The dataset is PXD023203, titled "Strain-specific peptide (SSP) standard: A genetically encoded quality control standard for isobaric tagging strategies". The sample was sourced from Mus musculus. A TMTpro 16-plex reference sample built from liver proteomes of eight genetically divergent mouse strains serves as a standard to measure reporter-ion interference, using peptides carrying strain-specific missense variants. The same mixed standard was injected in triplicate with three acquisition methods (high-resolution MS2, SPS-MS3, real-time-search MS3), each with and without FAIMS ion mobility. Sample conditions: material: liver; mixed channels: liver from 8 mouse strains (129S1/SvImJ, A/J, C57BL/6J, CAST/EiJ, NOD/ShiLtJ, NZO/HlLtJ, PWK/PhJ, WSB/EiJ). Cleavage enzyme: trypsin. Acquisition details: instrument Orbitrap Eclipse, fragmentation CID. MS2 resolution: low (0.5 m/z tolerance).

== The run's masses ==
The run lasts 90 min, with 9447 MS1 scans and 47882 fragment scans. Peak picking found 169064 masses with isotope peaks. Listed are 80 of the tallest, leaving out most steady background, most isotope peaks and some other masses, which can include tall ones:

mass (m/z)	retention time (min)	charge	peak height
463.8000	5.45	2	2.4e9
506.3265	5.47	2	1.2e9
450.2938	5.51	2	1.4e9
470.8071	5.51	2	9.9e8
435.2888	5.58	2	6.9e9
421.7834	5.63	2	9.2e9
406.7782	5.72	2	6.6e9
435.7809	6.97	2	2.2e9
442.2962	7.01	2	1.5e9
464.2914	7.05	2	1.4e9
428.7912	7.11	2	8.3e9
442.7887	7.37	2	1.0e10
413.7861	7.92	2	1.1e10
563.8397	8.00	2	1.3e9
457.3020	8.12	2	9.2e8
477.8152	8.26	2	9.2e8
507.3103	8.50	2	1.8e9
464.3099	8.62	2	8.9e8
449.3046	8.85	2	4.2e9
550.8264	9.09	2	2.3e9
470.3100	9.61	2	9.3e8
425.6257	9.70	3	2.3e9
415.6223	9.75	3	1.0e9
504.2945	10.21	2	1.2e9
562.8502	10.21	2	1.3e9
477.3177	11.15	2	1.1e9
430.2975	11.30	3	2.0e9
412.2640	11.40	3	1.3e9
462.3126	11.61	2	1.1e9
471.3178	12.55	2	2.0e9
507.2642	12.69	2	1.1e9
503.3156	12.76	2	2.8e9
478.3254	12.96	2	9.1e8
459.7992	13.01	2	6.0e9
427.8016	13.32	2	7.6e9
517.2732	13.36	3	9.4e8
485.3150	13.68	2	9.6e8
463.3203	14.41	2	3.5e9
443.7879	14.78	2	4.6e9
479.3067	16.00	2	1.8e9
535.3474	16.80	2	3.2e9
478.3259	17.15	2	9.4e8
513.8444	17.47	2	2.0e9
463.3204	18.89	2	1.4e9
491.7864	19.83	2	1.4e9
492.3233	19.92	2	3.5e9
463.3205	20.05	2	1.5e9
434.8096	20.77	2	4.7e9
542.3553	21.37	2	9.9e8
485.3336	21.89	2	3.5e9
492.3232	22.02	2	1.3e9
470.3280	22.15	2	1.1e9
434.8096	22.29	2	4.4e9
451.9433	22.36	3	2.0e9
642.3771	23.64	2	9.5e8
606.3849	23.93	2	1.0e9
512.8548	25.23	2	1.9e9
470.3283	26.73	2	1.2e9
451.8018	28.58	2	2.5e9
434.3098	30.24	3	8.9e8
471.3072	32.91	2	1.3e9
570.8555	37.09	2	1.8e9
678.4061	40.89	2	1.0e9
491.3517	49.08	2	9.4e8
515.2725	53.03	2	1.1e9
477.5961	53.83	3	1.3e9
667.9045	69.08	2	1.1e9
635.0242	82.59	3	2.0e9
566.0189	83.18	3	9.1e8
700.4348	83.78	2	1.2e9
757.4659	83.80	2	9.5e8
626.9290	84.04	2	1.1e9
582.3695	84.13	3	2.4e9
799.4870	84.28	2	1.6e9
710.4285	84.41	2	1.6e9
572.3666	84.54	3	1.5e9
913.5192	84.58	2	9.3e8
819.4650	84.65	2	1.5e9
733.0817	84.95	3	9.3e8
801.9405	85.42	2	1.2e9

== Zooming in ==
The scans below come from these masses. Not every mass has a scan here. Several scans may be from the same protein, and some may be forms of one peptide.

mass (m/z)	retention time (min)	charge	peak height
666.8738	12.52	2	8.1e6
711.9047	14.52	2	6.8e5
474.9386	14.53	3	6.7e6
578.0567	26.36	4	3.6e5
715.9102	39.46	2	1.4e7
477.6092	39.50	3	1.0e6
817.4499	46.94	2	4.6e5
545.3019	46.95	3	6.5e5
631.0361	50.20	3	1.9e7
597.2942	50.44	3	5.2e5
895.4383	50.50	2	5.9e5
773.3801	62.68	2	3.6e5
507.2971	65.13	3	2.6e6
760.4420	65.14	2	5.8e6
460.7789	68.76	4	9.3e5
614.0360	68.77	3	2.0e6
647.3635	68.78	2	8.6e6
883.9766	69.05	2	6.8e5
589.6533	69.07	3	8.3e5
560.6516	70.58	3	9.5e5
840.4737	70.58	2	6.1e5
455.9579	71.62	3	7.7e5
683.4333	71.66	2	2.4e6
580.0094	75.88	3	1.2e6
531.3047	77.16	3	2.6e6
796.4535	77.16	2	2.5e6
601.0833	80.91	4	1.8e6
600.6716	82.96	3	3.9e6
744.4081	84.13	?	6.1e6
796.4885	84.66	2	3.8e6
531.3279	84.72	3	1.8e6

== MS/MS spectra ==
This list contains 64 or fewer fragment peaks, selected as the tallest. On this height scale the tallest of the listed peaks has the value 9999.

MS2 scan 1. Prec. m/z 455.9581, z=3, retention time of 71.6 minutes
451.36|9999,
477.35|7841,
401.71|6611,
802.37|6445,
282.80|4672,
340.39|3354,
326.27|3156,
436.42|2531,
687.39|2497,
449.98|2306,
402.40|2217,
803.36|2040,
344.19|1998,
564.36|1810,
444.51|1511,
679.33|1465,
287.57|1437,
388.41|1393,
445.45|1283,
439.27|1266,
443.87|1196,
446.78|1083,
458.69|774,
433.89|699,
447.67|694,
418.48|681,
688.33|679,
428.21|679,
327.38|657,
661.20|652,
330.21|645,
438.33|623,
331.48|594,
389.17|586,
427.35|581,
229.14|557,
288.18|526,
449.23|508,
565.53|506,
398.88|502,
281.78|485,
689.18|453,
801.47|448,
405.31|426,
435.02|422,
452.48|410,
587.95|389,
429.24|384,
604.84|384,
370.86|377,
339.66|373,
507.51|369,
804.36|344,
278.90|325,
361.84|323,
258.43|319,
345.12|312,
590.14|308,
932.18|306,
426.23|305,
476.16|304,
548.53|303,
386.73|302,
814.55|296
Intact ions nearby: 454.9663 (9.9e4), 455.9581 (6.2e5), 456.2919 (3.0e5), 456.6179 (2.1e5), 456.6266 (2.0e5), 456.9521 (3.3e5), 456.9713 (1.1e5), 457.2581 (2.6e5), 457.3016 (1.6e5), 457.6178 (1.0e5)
Ion assignments: y1+ 451.36, y2+ 564.36, y2++ 282.80, y3+ 679.33, y3++ 340.39, b2+ 477.35, b4+ 687.39, b4++ 344.19, b5+ 802.37, b5++ 401.71, y5-H2O++ 436.42, y1+ iso1 452.48, y2+ iso1 565.53, b4+ iso1 688.33, b5+ iso1 803.36
Call: (+304.21)-TAPLDLK(+304.21)
Match probability: 90%
From: Histamine N-methyltransferase (Hnmt, Q91VF2)

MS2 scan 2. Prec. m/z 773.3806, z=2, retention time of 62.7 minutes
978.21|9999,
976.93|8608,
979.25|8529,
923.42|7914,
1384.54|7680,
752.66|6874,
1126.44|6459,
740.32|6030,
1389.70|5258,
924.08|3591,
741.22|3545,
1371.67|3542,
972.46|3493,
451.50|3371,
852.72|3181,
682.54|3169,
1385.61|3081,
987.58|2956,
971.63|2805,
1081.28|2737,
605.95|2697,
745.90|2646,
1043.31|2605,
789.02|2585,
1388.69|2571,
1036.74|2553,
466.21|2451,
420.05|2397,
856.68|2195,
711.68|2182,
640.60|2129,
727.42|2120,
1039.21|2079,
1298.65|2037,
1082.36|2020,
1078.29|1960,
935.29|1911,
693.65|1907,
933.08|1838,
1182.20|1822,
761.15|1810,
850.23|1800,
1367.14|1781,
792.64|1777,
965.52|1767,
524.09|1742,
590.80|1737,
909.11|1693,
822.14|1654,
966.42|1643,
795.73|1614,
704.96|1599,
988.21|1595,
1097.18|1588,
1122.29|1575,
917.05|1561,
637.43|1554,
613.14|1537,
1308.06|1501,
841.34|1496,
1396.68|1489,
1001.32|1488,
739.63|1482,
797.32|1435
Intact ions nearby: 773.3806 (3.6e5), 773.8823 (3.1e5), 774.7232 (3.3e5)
Ion assignments: y9+ 1126.44, b1+ 420.05, b5+ 935.29, b9+ 1371.67
Call: (+304.21)-DLC(+57.02)EITGYDR
Match probability: 90%
From: Glycine dehydrogenase (decarboxylating), mitochondrial (Gldc, Q91W43)

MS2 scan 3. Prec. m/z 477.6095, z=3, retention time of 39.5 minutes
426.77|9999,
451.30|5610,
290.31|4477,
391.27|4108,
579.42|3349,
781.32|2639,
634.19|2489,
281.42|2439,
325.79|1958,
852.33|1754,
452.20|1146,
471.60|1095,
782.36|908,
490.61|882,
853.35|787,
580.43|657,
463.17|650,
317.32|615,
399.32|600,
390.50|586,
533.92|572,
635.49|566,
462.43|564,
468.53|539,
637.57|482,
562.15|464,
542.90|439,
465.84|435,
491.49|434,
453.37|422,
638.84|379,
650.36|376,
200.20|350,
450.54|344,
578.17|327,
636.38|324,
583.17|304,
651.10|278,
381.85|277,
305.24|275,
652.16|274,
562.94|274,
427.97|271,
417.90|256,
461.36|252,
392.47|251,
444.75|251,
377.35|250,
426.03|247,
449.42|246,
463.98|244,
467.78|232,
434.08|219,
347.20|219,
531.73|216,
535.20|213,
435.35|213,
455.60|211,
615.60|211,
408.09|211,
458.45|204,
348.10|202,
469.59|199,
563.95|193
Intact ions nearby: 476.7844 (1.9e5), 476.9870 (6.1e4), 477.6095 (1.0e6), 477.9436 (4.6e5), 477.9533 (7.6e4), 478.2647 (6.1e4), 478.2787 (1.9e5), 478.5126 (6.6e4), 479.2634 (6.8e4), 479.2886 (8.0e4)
Ion assignments: y1+ 451.30, y2+ 579.42, y2++ 290.31, y3+ 650.36, y3++ 325.79, b3+ 634.19, b4+ 781.32, b4++ 391.27, b5+ 852.33, b5++ 426.77, b6++ 490.61, p-H2O+++ 471.60, y1+ iso1 452.20, y2+ iso1 580.43, b4+ iso1 782.36, b5+ iso1 853.35
Call: (+304.21)-AEEFAQK(+304.21)
Match probability: 95%
From: Trans-1,2-dihydrobenzene-1,2-diol dehydrogenase (Dhdh, Q9DBB8)

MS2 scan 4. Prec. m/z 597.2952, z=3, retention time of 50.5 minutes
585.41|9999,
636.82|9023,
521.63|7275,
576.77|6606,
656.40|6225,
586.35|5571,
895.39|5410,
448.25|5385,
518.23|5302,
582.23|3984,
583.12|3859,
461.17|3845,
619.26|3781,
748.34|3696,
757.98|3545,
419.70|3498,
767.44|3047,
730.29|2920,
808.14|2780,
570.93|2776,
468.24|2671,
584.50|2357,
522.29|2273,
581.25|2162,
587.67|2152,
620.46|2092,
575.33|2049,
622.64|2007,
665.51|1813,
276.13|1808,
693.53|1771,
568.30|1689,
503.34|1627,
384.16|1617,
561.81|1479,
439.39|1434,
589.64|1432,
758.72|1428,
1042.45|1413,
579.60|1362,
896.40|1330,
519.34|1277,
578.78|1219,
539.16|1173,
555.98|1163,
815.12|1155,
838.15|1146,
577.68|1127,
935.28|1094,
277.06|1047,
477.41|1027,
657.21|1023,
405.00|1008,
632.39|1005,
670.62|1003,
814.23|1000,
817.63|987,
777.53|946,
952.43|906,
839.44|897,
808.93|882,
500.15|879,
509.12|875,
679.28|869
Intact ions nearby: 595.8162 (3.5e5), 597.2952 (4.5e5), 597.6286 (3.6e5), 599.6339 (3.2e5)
Ion assignments: y2+ 276.13, y4+ 461.17, y5+ 518.23, y6+ 619.26, y7+ 748.34, y8++ 448.25, y9+ 952.43, y11++ 576.77, b4+ 767.44, b7+ 1042.45, b7++ 521.63, b9++ 636.82, b10++ 665.51, b12++ 757.98, b10-H2O++ 656.40, y8+ or b6+ 895.39, y5+ iso1 519.34
Call: (+304.21)-GEFEAGFETGGQTR
Match probability: 99%
From: HBS1-like protein (Hbs1l, Q69ZS7)

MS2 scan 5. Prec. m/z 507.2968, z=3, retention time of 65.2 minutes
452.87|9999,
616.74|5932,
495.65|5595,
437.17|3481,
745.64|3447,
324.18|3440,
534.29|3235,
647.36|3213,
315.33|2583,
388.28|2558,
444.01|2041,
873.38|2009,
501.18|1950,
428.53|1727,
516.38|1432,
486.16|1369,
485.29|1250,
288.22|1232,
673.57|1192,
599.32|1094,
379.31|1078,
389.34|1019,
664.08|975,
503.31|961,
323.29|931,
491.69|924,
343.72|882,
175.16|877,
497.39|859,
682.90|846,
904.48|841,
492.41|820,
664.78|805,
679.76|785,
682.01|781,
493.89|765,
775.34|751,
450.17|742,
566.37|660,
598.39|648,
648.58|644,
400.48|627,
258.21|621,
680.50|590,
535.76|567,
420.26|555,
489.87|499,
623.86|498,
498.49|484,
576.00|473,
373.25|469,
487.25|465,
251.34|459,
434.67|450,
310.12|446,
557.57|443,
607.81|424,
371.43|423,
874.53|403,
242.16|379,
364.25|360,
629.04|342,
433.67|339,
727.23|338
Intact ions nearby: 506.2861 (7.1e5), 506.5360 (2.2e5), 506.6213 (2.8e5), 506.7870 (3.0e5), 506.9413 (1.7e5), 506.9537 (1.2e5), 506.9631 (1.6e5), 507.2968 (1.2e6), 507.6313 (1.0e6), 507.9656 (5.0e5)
Ion assignments: y1+ 175.16, y2+ 288.22, y4+ 503.31, y6+ 745.64, y6++ 373.25, y7+ 873.38, y7++ 437.17, y8++ 493.89, b3+ 534.29, b4+ 647.36, b4++ 324.18, b5+ 775.34, b5++ 388.28, b6+ 904.48, b6++ 452.87, b8++ 566.37, b9++ 616.74, b10++ 673.57, y5-NH3+ 599.32, b3-H2O+ 516.38, b5-H2O++ 379.31, b6-H2O++ 444.01, y7+ iso1 874.53
Call: (+304.21)-GATIQELNTIR
Match probability: 99%
From: Glycerate kinase (Glyctk, Q8QZY2)

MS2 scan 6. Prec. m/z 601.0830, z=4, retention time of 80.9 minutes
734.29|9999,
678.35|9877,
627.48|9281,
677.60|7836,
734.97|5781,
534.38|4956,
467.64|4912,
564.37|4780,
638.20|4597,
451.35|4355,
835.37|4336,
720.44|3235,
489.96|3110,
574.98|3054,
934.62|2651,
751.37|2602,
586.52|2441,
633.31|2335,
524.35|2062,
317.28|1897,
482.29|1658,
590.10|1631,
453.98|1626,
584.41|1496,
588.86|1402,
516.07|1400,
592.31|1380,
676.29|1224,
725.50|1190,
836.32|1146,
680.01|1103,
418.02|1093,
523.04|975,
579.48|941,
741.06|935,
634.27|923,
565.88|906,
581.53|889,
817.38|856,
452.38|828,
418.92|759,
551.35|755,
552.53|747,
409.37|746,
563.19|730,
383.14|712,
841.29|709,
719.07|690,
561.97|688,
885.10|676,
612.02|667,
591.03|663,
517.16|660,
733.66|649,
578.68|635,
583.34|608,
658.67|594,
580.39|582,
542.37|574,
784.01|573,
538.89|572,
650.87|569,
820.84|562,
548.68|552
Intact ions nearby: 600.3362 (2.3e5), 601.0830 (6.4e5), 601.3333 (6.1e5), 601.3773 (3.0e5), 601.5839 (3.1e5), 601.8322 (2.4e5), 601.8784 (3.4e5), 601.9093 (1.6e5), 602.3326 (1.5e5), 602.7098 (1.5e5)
Ion assignments: y1+ 451.35, y3+ 725.50, y7++ 627.48, y8++ 678.35, y9++ 734.29, y10++ 784.01, y12++ 885.10, y15+++ 676.29, b3+ 534.38, b4+ 633.31, b5+ 720.44, b6+ 835.37, b8++ 524.35, b9++ 574.98, b6-H2O+ 817.38, b9-H2O++ 565.88, b7+ or y13++ 934.62, y1+ iso1 452.38, b4+ iso1 634.27, b6+ iso1 836.32
Call: (+304.21)-ATGVSDVITWNDIHHK(+304.21)
Match probability: 99%
From: E3 ubiquitin-protein ligase DTX3L (Dtx3l, Q3UIR3)

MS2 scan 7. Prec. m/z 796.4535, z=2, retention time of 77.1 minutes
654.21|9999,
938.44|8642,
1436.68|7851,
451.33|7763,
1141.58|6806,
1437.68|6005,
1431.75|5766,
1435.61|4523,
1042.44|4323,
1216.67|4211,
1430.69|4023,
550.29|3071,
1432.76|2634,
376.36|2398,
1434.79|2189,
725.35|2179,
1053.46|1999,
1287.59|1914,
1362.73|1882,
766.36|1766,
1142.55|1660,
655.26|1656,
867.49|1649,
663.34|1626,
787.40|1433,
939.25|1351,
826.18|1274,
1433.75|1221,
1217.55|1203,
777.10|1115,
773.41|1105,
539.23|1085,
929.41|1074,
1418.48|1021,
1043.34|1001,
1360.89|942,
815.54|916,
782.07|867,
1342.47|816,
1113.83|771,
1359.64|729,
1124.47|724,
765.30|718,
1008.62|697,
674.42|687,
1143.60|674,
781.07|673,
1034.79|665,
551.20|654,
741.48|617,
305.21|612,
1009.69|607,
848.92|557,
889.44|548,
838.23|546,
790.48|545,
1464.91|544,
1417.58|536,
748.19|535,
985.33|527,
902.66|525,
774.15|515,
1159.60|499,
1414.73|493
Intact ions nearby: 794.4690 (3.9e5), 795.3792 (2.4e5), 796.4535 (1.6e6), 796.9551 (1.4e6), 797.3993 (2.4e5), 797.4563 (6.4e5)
Ion assignments: y1+ 451.33, y2+ 550.29, y3+ 663.34, y4+ 766.36, y5+ 867.49, y6+ 938.44, y7+ 1053.46, y8+ 1216.67, b1+ 376.36, b2+ 539.23, b3+ 654.21, b4+ 725.35, b5+ 826.18, b6+ 929.41, b7+ 1042.44, b8+ 1141.58, b8-NH3+ 1124.47, p-H2O++ 787.40, y2+ iso1 551.20, b3+ iso1 655.26, y6+ iso1 939.25, b7+ iso1 1043.34, b8+ iso1 1142.55, y8+ iso1 1217.55
Call: (+304.21)-AYDATCLVK(+304.21)
Match probability: 99%
From: S-formylglutathione hydrolase (Esd, Q9R0P3)

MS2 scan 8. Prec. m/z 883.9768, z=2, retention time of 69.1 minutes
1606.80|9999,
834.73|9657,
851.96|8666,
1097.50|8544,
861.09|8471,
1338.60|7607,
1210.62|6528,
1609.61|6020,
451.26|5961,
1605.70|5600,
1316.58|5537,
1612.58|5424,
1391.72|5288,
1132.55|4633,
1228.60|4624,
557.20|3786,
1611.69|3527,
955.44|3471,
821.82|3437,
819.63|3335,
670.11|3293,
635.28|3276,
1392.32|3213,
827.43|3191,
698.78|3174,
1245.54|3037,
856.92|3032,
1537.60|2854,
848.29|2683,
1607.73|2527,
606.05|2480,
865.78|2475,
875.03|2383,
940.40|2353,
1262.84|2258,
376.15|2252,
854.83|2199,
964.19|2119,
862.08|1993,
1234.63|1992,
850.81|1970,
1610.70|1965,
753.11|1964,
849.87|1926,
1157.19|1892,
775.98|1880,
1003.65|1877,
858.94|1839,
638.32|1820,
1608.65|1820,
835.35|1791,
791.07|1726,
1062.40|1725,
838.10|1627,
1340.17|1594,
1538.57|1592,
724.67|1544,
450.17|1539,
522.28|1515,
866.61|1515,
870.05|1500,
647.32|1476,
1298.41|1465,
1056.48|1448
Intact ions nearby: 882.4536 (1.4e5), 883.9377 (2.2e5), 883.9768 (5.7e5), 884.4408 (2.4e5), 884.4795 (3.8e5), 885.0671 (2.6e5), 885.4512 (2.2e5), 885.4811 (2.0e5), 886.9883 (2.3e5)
Ion assignments: y1+ 451.26, y2+ 522.28, y3+ 635.28, y6+ 1056.48, y8+ 1228.60, y9+ 1391.72, b1+ 376.15, b7+ 1132.55, b8+ 1245.54, b9+ 1316.58, p-H2O++ 875.03
Call: (+304.21)-AYGS(+27.99)YEELAK(+304.21)
Match probability: 85%
From: Trans-1,2-dihydrobenzene-1,2-diol dehydrogenase (Dhdh, Q9DBB8)

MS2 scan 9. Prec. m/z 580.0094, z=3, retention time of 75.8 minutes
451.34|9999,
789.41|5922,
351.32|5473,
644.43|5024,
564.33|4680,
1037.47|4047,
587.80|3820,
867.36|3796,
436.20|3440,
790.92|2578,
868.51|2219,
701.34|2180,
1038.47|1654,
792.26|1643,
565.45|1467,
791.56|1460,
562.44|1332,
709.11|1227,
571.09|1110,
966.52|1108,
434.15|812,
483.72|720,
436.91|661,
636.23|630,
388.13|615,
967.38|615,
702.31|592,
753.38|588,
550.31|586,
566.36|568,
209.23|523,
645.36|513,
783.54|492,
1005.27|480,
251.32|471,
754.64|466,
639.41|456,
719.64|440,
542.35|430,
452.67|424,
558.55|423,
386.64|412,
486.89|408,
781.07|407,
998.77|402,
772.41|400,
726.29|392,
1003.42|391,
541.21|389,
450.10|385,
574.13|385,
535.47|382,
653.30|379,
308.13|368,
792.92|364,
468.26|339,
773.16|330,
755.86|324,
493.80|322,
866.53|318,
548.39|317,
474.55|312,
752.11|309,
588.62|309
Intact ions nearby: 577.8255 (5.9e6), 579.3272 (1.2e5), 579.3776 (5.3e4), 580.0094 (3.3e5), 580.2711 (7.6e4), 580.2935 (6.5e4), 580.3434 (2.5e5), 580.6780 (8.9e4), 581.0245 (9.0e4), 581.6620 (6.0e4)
Ion assignments: y1+ 451.34, y2+ 564.33, y3+ 701.34, y3++ 351.32, y4+ 772.41, y5++ 436.20, y6++ 493.80, y7++ 550.31, b1+ 468.26, b3+ 639.41, b5+ 867.36, b5++ 434.15, b6+ 966.52, b6++ 483.72, b7+ 1037.47, b8++ 587.80, b9++ 644.43, y2+ iso1 565.45, y3+ iso1 702.31, b5+ iso1 868.51, b6+ iso1 967.38, b7+ iso1 1038.47
Call: (+304.21)-YGNIDVAHLK(+304.21)
Match probability: 99%
From: Glycine dehydrogenase (decarboxylating), mitochondrial (Gldc, Q91W43)

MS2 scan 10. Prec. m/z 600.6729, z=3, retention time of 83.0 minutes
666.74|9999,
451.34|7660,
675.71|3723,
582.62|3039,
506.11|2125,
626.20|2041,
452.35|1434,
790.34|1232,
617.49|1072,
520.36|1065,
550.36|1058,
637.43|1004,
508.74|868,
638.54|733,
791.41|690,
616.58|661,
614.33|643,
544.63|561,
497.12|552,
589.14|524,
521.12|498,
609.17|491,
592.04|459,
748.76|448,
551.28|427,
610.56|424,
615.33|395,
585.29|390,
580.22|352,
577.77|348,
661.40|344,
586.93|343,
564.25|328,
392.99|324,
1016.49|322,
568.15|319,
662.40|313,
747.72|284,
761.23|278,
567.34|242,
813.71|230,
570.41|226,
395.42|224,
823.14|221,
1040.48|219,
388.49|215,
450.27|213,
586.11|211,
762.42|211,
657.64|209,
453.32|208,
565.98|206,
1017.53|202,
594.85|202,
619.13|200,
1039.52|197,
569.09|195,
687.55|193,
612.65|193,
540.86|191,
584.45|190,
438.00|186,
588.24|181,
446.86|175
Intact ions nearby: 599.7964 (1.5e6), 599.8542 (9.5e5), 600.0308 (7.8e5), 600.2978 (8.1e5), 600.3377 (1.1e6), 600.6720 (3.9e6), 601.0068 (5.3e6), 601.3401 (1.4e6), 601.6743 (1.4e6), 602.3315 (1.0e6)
Ion assignments: y1+ 451.34, y2+ 550.36, y3+ 637.43, y6++ 506.11, y7++ 570.41, b3+ 661.40, b4+ 790.34, b6+ 1016.49, b6++ 508.74, b7++ 582.62, b8++ 626.20, b9++ 675.71, b9-H2O++ 666.74, y1+ iso1 452.35, y2+ iso1 551.28, b4+ iso1 791.41, b6+ iso1 1017.53
Call: (+304.21)-DLQEPEFSVK(+304.21)
Match probability: 99%
From: Histamine N-methyltransferase (Hnmt, Q91VF2)

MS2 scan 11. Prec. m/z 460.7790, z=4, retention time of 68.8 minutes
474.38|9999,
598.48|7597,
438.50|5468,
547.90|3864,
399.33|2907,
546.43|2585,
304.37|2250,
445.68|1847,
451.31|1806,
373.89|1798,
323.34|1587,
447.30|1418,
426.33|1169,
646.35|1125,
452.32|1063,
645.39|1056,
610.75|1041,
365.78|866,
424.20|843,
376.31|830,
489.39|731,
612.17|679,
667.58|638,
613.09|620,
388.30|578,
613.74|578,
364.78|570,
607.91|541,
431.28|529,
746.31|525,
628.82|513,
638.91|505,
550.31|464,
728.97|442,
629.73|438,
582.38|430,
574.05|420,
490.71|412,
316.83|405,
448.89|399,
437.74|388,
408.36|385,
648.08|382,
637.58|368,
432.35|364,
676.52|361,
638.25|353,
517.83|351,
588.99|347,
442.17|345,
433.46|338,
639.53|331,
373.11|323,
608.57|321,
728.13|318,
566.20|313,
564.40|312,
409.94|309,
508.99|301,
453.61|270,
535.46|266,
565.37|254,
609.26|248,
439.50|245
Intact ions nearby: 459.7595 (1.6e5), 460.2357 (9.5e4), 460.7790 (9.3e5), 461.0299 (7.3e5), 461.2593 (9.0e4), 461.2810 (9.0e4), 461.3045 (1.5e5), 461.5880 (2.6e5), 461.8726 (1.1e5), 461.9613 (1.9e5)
Ion assignments: y2++ 304.37, y5++ 474.38, y6++ 547.90, y6+++ 365.78, y7++ 598.48, y7+++ 399.33, b1+ 376.31, b2+ 489.39, b3+ 546.43, b4+ 645.39, b5++ 373.89, b6++ 447.30, b6-H2O++ 438.50
Call: (+304.21)-AIGVTFPQDK(+304.21)R
Match probability: 99%
From: Trans-1,2-dihydrobenzene-1,2-diol dehydrogenase (Dhdh, Q9DBB8)

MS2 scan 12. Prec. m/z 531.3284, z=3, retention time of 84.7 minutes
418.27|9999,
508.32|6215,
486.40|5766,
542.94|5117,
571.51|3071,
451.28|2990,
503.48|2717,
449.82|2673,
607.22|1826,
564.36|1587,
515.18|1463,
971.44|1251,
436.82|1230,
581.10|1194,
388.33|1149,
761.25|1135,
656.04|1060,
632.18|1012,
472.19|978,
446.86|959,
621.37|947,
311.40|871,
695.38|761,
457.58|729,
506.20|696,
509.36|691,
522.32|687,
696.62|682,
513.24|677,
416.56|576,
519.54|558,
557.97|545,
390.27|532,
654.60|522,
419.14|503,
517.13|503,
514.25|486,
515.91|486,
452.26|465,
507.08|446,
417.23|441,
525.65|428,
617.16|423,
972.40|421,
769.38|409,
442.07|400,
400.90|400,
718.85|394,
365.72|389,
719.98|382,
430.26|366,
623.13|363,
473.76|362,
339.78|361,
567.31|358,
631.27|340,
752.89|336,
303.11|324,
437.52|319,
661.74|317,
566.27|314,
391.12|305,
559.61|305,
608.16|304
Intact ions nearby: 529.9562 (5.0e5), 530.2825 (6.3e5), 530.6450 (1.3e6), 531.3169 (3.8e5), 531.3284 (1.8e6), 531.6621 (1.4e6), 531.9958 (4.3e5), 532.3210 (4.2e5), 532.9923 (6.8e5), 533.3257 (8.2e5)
Ion assignments: y1+ 451.28, y2+ 508.32, y3+ 621.37, y3++ 311.40, b4++ 388.33, b5++ 436.82, b6+ 971.44, b6++ 486.40, b7++ 542.94, b8++ 571.51, y1+ iso1 452.26, y2+ iso1 509.36, b6+ iso1 972.40
Call: (+304.21)-EFPPPVLGK(+304.21)
Match probability: 98%
From: Trans-1,2-dihydrobenzene-1,2-diol dehydrogenase (Dhdh, Q9DBB8)

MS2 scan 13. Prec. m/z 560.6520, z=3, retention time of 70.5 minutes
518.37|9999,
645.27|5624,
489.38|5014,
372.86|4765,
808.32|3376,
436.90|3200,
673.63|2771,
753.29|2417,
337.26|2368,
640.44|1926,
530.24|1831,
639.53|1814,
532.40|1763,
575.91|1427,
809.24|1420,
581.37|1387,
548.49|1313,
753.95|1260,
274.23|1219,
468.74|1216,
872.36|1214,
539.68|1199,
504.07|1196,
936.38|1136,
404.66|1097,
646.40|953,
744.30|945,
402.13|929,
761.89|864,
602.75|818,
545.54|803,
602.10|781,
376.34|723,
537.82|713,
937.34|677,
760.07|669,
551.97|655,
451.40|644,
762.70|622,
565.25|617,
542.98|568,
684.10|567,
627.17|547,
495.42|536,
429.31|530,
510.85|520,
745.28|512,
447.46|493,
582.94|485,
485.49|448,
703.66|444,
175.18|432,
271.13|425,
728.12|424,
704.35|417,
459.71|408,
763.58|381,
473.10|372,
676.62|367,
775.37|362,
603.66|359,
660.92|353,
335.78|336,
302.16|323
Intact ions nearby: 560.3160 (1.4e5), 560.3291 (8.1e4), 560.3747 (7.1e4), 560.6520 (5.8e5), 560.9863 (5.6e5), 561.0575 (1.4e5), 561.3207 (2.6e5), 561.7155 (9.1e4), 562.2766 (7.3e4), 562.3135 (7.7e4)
Ion assignments: y1+ 175.18, y2+ 274.23, y3+ 402.13, y4+ 473.10, y5+ 530.24, y6+ 645.27, y7+ 808.32, y7++ 404.66, y8+ 936.38, y8++ 468.74, y9++ 504.07, y10++ 539.68, b1+ 376.34, b2+ 489.38, b5++ 372.86, b6+ 872.36, b6++ 436.90, b7++ 518.37, b8++ 575.91, b12++ 753.29, b5+ or b12-H2O++ 744.30, y6+ iso1 646.40, y7+ iso1 809.24, y8+ iso1 937.34
Call: (+304.21)-ALIAAQYS(+27.99)GAQVR
Match probability: 90%
From: Elongation factor 1-gamma (Eef1g, Q9D8N0)

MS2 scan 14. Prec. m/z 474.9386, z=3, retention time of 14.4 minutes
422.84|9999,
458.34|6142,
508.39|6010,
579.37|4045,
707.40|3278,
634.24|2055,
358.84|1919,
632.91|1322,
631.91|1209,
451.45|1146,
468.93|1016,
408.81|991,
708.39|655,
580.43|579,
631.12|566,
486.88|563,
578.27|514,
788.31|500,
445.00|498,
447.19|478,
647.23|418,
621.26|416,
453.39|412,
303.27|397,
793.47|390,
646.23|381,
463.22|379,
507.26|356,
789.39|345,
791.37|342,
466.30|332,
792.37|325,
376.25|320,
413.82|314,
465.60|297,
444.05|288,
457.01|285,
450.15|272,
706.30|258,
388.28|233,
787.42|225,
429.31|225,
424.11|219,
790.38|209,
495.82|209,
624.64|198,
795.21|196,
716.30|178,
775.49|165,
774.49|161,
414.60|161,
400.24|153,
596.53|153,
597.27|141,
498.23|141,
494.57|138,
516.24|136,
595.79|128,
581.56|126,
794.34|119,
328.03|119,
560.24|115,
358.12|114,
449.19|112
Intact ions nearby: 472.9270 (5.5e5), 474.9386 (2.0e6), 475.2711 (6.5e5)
Ion assignments: y1+ 451.45, y2+ 508.39, y3+ 579.37, y4++ 358.84, b1+ 376.25, b2+ 447.19, b3+ 578.27, b4+ 707.40, b5++ 422.84, b6++ 458.34, b2-H2O+ 429.31, p-H2O+++ 468.93, y3+ iso1 580.43, b4+ iso1 708.39
Call: (+304.21)-AAMEHAGK(+304.21)
Match probability: 99%
From: Glycerate kinase (Glyctk, Q8QZY2)

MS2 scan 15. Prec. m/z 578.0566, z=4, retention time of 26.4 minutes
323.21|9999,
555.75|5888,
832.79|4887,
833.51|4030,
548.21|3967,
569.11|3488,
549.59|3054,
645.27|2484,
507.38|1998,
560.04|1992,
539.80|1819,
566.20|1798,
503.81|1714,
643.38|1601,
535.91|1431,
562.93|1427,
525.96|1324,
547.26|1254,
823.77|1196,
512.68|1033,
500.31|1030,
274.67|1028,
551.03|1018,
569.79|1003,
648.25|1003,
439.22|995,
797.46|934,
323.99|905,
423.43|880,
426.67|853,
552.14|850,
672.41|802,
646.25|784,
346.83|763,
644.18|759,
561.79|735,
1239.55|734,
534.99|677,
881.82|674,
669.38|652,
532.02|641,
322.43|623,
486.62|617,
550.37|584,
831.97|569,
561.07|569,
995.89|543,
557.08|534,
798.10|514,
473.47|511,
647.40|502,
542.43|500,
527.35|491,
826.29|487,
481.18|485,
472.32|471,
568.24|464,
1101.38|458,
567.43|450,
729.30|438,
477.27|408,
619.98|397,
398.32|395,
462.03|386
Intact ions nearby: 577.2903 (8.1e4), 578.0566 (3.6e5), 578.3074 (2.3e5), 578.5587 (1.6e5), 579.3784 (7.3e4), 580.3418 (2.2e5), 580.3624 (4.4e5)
Ion assignments: y2+ 548.21, y2++ 274.67, y3+ 645.27, y3++ 323.21, y5++ 423.43, y7++ 535.91, y9++ 643.38, b2+ 477.27, b6++ 426.67, b8++ 512.68, b10+ 1239.55, b13++ 797.46, b14++ 832.79, b8-H2O++ 503.81, b9-H2O++ or b3-NH3+ 547.26, y3+ iso1 646.25
Call: (+304.21)-ATSGAC(+57.02)TASQPQEAPPK(+304.21)
Match probability: 90%
From: Putative lipid scramblase CLPTM1 (Clptm1, Q8VBZ3)

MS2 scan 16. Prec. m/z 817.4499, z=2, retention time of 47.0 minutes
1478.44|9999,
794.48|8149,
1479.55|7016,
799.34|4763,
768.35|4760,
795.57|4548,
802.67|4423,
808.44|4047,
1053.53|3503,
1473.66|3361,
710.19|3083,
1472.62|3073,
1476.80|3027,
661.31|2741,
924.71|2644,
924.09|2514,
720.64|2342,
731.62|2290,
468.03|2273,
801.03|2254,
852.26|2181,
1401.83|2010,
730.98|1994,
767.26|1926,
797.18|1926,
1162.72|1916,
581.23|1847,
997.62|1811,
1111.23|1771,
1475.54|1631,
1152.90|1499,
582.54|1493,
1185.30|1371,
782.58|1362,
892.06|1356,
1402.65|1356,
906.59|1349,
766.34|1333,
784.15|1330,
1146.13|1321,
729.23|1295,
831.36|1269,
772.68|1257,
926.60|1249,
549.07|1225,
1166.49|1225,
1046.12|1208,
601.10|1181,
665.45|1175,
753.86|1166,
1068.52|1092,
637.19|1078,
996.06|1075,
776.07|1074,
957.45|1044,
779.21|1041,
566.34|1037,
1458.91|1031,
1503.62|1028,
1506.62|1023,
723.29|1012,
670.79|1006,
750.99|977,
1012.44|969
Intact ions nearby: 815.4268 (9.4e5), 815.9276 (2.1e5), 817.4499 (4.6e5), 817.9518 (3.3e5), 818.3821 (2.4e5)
Ion assignments: y2+ 566.34, y3+ 637.19, y7+ 1053.53, y8+ 1166.49, b1+ 468.03, b2+ 581.23, b3+ 710.19, b6+ 997.62, b7+ 1068.52, p-H2O++ 808.44
Call: (+304.21)-YIEESAAS(+27.99)K(+304.21)
Match probability: 90%
From: Mitochondrial proton/calcium exchanger protein (Letm1, Q9Z2I0)

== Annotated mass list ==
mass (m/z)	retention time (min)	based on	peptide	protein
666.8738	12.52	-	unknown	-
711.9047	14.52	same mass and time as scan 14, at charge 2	(+304.21)-AAMEHAGK(+304.21)	Glyctk
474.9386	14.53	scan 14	(+304.21)-AAMEHAGK(+304.21)	Glyctk
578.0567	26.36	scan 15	(+304.21)-ATSGAC(+57.02)TASQPQEAPPK(+304.21)	Clptm1
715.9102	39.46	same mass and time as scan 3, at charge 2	(+304.21)-AEEFAQK(+304.21)	Dhdh
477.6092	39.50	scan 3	(+304.21)-AEEFAQK(+304.21)	Dhdh
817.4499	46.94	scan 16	(+304.21)-YIEESAAS(+27.99)K(+304.21)	Letm1
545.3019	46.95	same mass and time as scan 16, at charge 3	(+304.21)-YIEESAAS(+27.99)K(+304.21)	Letm1
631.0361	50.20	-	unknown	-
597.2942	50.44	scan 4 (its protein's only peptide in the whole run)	(+304.21)-GEFEAGFETGGQTR	Hbs1l (rests on one peptide)
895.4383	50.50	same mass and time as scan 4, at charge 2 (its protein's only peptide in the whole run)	(+304.21)-GEFEAGFETGGQTR	Hbs1l (rests on one peptide)
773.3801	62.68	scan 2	(+304.21)-DLC(+57.02)EITGYDR	Gldc
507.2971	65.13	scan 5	(+304.21)-GATIQELNTIR	Glyctk
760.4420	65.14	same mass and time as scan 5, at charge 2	(+304.21)-GATIQELNTIR	Glyctk
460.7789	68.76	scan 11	(+304.21)-AIGVTFPQDK(+304.21)R	Dhdh
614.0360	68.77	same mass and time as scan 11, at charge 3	(+304.21)-AIGVTFPQDK(+304.21)R	Dhdh
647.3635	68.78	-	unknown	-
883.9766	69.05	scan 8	(+304.21)-AYGS(+27.99)YEELAK(+304.21)	Dhdh
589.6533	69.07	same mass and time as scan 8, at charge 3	(+304.21)-AYGS(+27.99)YEELAK(+304.21)	Dhdh
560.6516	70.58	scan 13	(+304.21)-ALIAAQYS(+27.99)GAQVR	Eef1g
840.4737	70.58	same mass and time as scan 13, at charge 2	(+304.21)-ALIAAQYS(+27.99)GAQVR	Eef1g
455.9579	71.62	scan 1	(+304.21)-TAPLDLK(+304.21)	Hnmt
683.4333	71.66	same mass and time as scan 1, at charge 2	(+304.21)-TAPLDLK(+304.21)	Hnmt
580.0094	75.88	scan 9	(+304.21)-YGNIDVAHLK(+304.21)	Gldc
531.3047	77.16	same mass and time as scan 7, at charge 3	(+304.21)-AYDATCLVK(+304.21)	Esd
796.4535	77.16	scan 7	(+304.21)-AYDATCLVK(+304.21)	Esd
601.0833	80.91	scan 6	(+304.21)-ATGVSDVITWNDIHHK(+304.21)	Dtx3l
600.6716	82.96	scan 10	(+304.21)-DLQEPEFSVK(+304.21)	Hnmt
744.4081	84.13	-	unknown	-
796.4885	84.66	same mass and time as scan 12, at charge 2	(+304.21)-EFPPPVLGK(+304.21)	Dhdh
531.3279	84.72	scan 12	(+304.21)-EFPPPVLGK(+304.21)	Dhdh

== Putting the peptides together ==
- Scans 1 and 10: 2 peptides of Histamine N-methyltransferase (Hnmt, Q91VF2). These scans cover residues 254-260 and 266-275 of its 295 residues.
- Scans 2 and 9: 2 peptides of Glycine dehydrogenase (decarboxylating), mitochondrial (Gldc, Q91W43). These scans cover residues 606-615 and 678-687 of its 1025 residues.
- Scans 3, 8, 11 and 12: 4 peptides of Trans-1,2-dihydrobenzene-1,2-diol dehydrogenase (Dhdh, Q9DBB8). These scans cover residues 42-48, 54-63, 266-274 and 323-333 of its 333 residues.
- Scans 5 and 14: 2 peptides of Glycerate kinase (Glyctk, Q8QZY2). These scans cover residues 118-125 and 206-216 of its 523 residues.